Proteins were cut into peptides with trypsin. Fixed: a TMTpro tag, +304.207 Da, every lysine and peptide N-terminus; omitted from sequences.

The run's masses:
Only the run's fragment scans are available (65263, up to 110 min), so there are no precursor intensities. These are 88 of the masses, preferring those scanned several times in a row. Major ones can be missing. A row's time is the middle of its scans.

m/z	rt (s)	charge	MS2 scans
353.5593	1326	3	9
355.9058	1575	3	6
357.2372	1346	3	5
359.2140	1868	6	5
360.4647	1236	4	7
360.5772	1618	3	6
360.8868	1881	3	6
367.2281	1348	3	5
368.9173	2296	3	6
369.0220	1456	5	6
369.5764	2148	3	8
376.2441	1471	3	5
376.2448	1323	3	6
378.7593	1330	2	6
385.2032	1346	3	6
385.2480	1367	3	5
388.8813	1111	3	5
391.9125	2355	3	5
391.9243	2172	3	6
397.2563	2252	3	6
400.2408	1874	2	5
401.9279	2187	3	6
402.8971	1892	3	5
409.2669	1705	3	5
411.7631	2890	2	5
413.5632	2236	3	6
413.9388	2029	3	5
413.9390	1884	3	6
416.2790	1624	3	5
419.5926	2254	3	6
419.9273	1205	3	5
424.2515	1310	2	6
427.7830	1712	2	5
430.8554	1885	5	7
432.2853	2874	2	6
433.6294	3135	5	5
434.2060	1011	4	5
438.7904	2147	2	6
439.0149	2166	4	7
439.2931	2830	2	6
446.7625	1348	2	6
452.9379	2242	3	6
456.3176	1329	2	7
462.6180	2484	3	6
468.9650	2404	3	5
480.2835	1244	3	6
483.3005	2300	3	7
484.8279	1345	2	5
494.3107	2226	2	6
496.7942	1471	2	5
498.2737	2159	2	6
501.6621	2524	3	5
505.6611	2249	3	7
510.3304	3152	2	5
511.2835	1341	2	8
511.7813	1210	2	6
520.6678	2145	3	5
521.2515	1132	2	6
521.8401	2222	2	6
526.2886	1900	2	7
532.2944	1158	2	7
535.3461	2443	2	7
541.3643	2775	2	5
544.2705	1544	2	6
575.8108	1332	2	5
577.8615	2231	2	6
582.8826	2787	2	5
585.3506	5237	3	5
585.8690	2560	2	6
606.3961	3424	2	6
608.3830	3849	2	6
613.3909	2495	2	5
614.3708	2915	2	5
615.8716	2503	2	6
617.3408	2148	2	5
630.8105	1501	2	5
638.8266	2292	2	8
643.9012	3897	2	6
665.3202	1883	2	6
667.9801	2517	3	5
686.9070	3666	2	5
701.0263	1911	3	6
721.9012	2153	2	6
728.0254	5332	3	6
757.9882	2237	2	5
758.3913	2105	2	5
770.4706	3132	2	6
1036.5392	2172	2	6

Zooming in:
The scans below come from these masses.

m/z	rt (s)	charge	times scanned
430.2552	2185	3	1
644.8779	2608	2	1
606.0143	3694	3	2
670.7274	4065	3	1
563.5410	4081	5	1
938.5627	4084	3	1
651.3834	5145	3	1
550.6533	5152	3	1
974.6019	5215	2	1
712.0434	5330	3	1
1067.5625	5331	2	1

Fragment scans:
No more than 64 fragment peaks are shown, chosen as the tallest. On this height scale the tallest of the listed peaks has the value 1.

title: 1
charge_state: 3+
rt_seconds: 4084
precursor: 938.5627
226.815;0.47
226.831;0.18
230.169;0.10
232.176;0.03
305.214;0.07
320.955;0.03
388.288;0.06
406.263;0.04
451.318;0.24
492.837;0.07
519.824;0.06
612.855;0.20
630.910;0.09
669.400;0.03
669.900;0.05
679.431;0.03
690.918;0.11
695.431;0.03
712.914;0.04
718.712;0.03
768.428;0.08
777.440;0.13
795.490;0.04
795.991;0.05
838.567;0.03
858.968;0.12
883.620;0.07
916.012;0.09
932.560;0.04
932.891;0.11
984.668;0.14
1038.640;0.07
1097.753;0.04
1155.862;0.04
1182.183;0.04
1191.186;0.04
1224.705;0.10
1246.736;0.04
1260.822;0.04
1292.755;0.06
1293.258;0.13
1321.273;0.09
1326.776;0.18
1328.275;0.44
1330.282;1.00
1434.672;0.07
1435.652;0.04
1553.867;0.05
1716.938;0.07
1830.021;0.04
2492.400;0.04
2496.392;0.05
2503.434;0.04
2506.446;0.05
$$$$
Potential peptides:
1. TKAEADISEYITKK | 99%
Assigned peaks: {"305.214": "cleaved tag", "406.263": "b1", "451.318": "y1", "492.837": "y3 2+", "519.824": "b4 2+", "612.855": "b6 2+", "630.910": "y5 2+", "669.400": "b7 2+", "669.900": "b7 2+ 13C", "695.431": "y6 2+", "712.914": "b8 2+", "768.428": "b9-H2O 2+", "777.440": "b9 2+", "795.490": "y8 2+", "795.991": "y8 2+ 13C", "838.567": "b2", "858.968": "b10 2+", "883.620": "y2", "932.560": "precursor-H2O 3+", "932.891": "precursor-NH3 3+", "984.668": "y3", "1038.640": "b4", "1097.753": "y4", "1182.183": "b13 2+", "1224.705": "b6", "1260.822": "y5", "1553.867": "b9", "1716.938": "b10", "1830.021": "b11"}

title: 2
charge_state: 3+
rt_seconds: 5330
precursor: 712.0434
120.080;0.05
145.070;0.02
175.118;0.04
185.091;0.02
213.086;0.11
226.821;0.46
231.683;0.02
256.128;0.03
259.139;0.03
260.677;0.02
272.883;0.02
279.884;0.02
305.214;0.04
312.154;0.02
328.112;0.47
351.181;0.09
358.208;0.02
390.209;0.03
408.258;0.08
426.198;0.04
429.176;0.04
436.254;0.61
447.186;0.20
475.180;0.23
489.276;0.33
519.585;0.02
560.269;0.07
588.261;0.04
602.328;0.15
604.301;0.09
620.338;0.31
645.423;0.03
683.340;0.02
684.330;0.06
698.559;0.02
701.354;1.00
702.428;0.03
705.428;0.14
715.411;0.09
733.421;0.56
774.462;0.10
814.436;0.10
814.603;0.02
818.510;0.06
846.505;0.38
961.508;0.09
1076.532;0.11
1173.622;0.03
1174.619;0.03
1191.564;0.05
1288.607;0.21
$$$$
Potential peptides:
1. MPSLLPDDFIPDVNTR | 99%
Assigned peaks: {"120.080": "Imm-F", "175.118": "y1", "185.091": "int. PS", "213.086": "int. PD", "259.139": "y2-NH3", "305.214": "cleaved tag", "312.154": "int. PDV", "328.112": "int. PDD", "351.181": "y6 2+", "358.208": "int. FIP", "390.209": "y3", "408.258": "a1", "426.198": "int. PDVN", "436.254": "b1", "475.180": "int. PDDF", "489.276": "y4", "588.261": "int. PDDFI", "602.328": "b3-H2O", "604.301": "y5", "620.338": "b3", "683.340": "y6-H2O", "684.330": "y6-NH3", "701.354": "y6", "705.428": "a4", "715.411": "b4-H2O", "733.421": "b4", "814.436": "y7", "818.510": "a5", "846.505": "b5", "961.508": "y8", "1076.532": "y9", "1191.564": "y10", "1288.607": "y11"}

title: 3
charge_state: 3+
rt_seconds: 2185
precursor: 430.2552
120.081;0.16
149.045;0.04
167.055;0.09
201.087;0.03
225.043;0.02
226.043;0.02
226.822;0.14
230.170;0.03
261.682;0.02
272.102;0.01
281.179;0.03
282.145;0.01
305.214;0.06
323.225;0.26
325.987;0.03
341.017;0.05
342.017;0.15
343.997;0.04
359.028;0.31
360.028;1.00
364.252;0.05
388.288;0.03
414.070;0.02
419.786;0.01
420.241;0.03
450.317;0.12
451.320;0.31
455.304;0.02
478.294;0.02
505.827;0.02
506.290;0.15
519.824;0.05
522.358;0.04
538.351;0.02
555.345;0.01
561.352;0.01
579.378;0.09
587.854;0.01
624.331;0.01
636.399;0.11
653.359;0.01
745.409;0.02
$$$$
Potential peptides:
1. NSFGGAK | 99%
Assigned peaks: {"120.081": "Imm-F", "261.682": "y2 2+", "305.214": "cleaved tag", "451.320": "y1", "478.294": "a2", "506.290": "b2", "522.358": "y2", "579.378": "y3", "636.399": "y4", "653.359": "b3"}

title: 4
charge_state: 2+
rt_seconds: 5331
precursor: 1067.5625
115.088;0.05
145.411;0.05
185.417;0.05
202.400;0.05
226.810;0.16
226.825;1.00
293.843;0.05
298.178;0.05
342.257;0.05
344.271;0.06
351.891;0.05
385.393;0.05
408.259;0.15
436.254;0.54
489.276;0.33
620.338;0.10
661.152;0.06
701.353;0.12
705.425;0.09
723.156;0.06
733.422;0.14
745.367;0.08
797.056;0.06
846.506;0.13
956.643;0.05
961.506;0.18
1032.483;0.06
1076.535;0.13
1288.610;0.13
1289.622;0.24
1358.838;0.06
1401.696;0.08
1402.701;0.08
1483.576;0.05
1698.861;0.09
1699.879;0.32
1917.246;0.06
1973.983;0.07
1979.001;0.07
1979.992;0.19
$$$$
The same neutral mass as scan 2, in a different charge state and at about the same time. Recurring here: that scan's b3, b4, b5, y4, y6, y8, y9 and y11.
Potential peptides:
1. MPSLLPDDFIPDVNTR | 99%
Assigned peaks: {"298.178": "int. PSL", "408.259": "a1", "436.254": "b1", "489.276": "y4", "620.338": "b3", "701.353": "y6", "705.425": "a4", "733.422": "b4", "846.506": "b5", "961.506": "y8", "1076.535": "y9", "1288.610": "y11", "1401.696": "y12", "1402.701": "y12 13C", "1698.861": "y15"}

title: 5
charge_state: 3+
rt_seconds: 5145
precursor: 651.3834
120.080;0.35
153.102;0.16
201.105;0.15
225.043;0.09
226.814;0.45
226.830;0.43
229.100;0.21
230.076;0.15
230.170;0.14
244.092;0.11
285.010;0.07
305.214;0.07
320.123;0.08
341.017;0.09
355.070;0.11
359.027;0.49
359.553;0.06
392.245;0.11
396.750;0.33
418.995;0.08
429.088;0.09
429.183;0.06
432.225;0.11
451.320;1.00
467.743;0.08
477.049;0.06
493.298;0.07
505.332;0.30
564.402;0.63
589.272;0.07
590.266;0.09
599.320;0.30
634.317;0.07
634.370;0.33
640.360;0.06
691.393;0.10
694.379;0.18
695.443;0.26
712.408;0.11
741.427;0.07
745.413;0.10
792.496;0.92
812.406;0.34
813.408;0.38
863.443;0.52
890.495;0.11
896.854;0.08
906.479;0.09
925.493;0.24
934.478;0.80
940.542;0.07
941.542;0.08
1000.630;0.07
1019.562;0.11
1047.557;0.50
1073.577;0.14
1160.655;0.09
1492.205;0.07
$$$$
Potential peptides:
1. SLEGGDALIPMLK | 99%
Assigned peaks: {"201.105": "int. PM-CO", "229.100": "int. PM", "230.076": "int. GGD", "244.092": "int. EGG", "305.214": "cleaved tag", "392.245": "b1", "396.750": "y4 2+", "451.320": "y1", "505.332": "b2", "564.402": "y2", "634.370": "b3", "691.393": "b4", "695.443": "y3", "792.496": "y4", "863.443": "b6", "906.479": "a7", "934.478": "b7", "1019.562": "a8", "1047.557": "b8", "1160.655": "b9"}

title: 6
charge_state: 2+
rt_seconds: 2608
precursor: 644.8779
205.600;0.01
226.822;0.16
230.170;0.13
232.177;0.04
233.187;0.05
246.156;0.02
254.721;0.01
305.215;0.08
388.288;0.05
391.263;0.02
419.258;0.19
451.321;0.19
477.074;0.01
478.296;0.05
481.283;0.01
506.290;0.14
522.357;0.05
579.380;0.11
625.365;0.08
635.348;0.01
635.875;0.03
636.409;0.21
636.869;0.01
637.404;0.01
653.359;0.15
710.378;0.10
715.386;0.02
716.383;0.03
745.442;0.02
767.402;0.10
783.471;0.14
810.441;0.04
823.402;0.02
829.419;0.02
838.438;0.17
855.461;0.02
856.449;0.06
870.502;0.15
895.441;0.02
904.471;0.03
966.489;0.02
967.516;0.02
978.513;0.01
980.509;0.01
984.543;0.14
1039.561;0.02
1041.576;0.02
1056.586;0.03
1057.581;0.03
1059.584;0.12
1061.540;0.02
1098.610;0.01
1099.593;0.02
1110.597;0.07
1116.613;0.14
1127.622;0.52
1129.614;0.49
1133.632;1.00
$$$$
Same neutral mass as scan 3, at another charge, but 7 min later. The peaks in common include that scan's b2, b3, y1, y2 and y3.
Potential peptides:
1. NSFGGAK | 99%
Assigned peaks: {"305.215": "cleaved tag", "391.263": "a1", "419.258": "b1", "451.321": "y1", "478.296": "a2", "506.290": "b2", "522.357": "y2", "579.380": "y3", "625.365": "a3", "635.348": "b3-H2O", "635.875": "precursor-H2O 2+", "653.359": "b3", "710.378": "b4", "767.402": "b5", "783.471": "y5", "810.441": "a6", "838.438": "b6", "870.502": "y6"}

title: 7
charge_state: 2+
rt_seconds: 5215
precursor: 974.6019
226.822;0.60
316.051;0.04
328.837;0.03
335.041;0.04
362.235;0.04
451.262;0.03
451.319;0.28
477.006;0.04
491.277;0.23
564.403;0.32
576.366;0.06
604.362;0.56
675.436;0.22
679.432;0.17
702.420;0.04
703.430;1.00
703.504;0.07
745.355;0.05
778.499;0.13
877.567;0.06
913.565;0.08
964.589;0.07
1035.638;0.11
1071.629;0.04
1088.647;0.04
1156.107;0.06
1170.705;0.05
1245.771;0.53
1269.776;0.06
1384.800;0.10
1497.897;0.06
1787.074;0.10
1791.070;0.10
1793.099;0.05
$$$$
Potential peptides:
1. GELVPIASVVDIK | 99%
Assigned peaks: {"362.235": "b1", "451.319": "y1", "491.277": "b2", "564.403": "y2", "576.366": "a3", "604.362": "b3", "675.436": "a4", "679.432": "y3", "703.430": "b4", "778.499": "y4", "877.567": "y5", "913.565": "b6", "964.589": "y6", "1035.638": "y7", "1071.629": "b8", "1170.705": "b9", "1245.771": "y9", "1269.776": "b10", "1384.800": "b11", "1497.897": "b12"}

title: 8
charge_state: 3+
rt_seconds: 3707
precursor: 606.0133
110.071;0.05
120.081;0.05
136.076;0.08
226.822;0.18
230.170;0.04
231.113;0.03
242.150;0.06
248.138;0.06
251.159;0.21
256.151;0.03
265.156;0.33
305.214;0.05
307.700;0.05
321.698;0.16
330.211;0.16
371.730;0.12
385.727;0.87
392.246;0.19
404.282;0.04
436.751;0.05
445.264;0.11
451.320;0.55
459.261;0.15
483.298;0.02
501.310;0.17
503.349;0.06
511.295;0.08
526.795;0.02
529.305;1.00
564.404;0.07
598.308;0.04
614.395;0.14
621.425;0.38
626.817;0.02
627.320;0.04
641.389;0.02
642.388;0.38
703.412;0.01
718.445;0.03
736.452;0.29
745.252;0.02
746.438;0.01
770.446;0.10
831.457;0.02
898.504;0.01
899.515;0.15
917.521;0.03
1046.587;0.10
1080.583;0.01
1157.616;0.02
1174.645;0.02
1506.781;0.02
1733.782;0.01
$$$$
Potential peptides:
1. SHIQFYDGIK | 99%
Assigned peaks: {"110.071": "Imm-H", "120.081": "Imm-F", "136.076": "Imm-Y", "242.150": "int. IQ", "256.151": "b2-H2O 2+", "265.156": "b2 2+", "305.214": "cleaved tag", "321.698": "b3 2+", "385.727": "b4 2+", "392.246": "b1", "451.320": "y1", "459.261": "b5 2+", "501.310": "a2", "511.295": "b2-H2O", "529.305": "b2", "564.404": "y2", "598.308": "b7 2+", "614.395": "a3", "621.425": "y3", "626.817": "b8 2+", "642.388": "b3", "718.445": "y4-H2O", "736.452": "y4", "770.446": "b4", "899.515": "y5", "917.521": "b5", "1046.587": "y6", "1080.583": "b6", "1157.616": "y7-NH3", "1174.645": "y7"}

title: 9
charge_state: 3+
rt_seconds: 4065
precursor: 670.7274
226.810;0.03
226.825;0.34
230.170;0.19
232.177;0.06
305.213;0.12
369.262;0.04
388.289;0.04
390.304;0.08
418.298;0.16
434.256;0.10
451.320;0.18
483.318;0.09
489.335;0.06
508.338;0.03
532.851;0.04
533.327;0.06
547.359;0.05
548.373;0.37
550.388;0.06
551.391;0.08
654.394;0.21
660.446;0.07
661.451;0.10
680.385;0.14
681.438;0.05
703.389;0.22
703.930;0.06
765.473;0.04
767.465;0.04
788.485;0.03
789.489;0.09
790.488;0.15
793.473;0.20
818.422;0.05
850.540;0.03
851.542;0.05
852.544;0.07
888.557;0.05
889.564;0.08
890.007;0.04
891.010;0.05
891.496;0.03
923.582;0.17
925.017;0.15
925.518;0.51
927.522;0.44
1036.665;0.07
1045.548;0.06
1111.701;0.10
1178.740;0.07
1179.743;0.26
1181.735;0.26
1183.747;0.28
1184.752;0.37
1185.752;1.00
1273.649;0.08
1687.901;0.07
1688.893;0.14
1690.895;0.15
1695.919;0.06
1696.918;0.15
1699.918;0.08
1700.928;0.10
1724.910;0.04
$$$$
Potential peptides:
1. KVEVQDVIQGMR | 90%
Assigned peaks: {"305.213": "cleaved tag", "369.262": "b1 2+", "483.318": "b3 2+", "532.851": "b4 2+", "654.394": "b6 2+", "703.389": "y6", "703.930": "b7 2+", "818.422": "y7", "1045.548": "y9", "1273.649": "y11"}

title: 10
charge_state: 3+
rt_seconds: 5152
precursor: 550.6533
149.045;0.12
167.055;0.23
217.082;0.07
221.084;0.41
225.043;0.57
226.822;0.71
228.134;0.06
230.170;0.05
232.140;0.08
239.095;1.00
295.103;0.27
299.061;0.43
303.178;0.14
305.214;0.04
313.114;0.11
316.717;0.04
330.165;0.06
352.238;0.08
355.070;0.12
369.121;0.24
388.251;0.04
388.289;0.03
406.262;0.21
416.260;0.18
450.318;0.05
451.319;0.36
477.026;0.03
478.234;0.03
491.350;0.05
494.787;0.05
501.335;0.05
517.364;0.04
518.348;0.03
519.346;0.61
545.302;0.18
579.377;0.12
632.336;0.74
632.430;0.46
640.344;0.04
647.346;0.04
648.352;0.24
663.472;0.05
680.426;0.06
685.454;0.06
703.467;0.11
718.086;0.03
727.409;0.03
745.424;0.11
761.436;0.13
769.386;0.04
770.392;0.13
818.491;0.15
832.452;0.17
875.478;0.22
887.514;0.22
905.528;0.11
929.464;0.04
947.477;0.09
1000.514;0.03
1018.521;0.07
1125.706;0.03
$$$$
Potential peptides:
1. TLLADSLSELAGR | 99%
Assigned peaks: {"232.140": "y2", "303.178": "y3", "305.214": "cleaved tag", "330.165": "int. LSE", "406.262": "b1", "416.260": "y4", "491.350": "a2", "501.335": "b2-H2O", "519.346": "b2", "545.302": "y5", "632.336": "y6", "632.430": "b3", "685.454": "b4-H2O", "703.467": "b4", "727.409": "y7-H2O", "745.424": "y7", "818.491": "b5", "832.452": "y8", "887.514": "b6-H2O", "905.528": "b6", "929.464": "y9-H2O", "947.477": "y9", "1000.514": "y10-H2O", "1018.521": "y10"}
Apparently also in the isolation window: DEVLNLLVK (3+), giving y1 451.319, b3 648.352, y3 663.472, b4 761.436, b5 875.478

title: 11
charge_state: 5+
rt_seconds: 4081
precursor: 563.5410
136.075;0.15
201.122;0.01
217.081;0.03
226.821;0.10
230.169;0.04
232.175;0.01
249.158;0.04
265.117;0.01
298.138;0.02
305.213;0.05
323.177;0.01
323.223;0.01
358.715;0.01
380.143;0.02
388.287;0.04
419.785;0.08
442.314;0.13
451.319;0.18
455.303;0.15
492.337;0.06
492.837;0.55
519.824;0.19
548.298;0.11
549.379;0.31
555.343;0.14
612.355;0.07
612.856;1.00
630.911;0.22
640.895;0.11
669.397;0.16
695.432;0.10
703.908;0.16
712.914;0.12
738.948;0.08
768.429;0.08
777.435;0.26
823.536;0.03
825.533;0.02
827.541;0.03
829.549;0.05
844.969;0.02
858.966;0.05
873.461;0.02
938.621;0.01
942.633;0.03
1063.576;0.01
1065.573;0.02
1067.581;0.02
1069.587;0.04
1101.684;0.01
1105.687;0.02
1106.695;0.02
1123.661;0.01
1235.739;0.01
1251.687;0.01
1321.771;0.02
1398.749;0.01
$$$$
Same neutral mass as scan 1, at another charge and at about the same time. Recurring here: scan 1's b7 2+, b8 2+, b9 2+, b10 2+, y1, y3 2+, y5 2+ and y6 2+.
Potential peptides:
1. TKAEADISEYITKK | 99%
Assigned peaks: {"136.075": "Imm-Y", "201.122": "int. IS", "217.081": "int. SE", "305.213": "cleaved tag", "380.143": "int. SEY", "419.785": "b2 2+", "442.314": "y2 2+", "451.319": "y1", "455.303": "b3 2+", "492.837": "y3 2+", "519.824": "b4 2+", "549.379": "y4 2+", "555.343": "b5 2+", "612.856": "b6 2+", "630.911": "y5 2+", "669.397": "b7 2+", "695.432": "y6 2+", "703.908": "b8-H2O 2+", "712.914": "b8 2+", "738.948": "y7 2+", "768.429": "b9-H2O 2+", "777.435": "b9 2+", "858.966": "b10 2+"}

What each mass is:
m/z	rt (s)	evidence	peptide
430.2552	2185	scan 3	NSFGGAK
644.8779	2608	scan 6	NSFGGAK
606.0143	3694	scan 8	SHIQFYDGIK
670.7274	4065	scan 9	KVEVQDVIQGMR
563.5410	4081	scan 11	TKAEADISEYITKK
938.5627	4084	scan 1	TKAEADISEYITKK
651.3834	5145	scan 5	SLEGGDALIPMLK
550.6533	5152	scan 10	TLLADSLSELAGR
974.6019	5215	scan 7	GELVPIASVVDIK
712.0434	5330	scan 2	MPSLLPDDFIPDVNTR
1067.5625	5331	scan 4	MPSLLPDDFIPDVNTR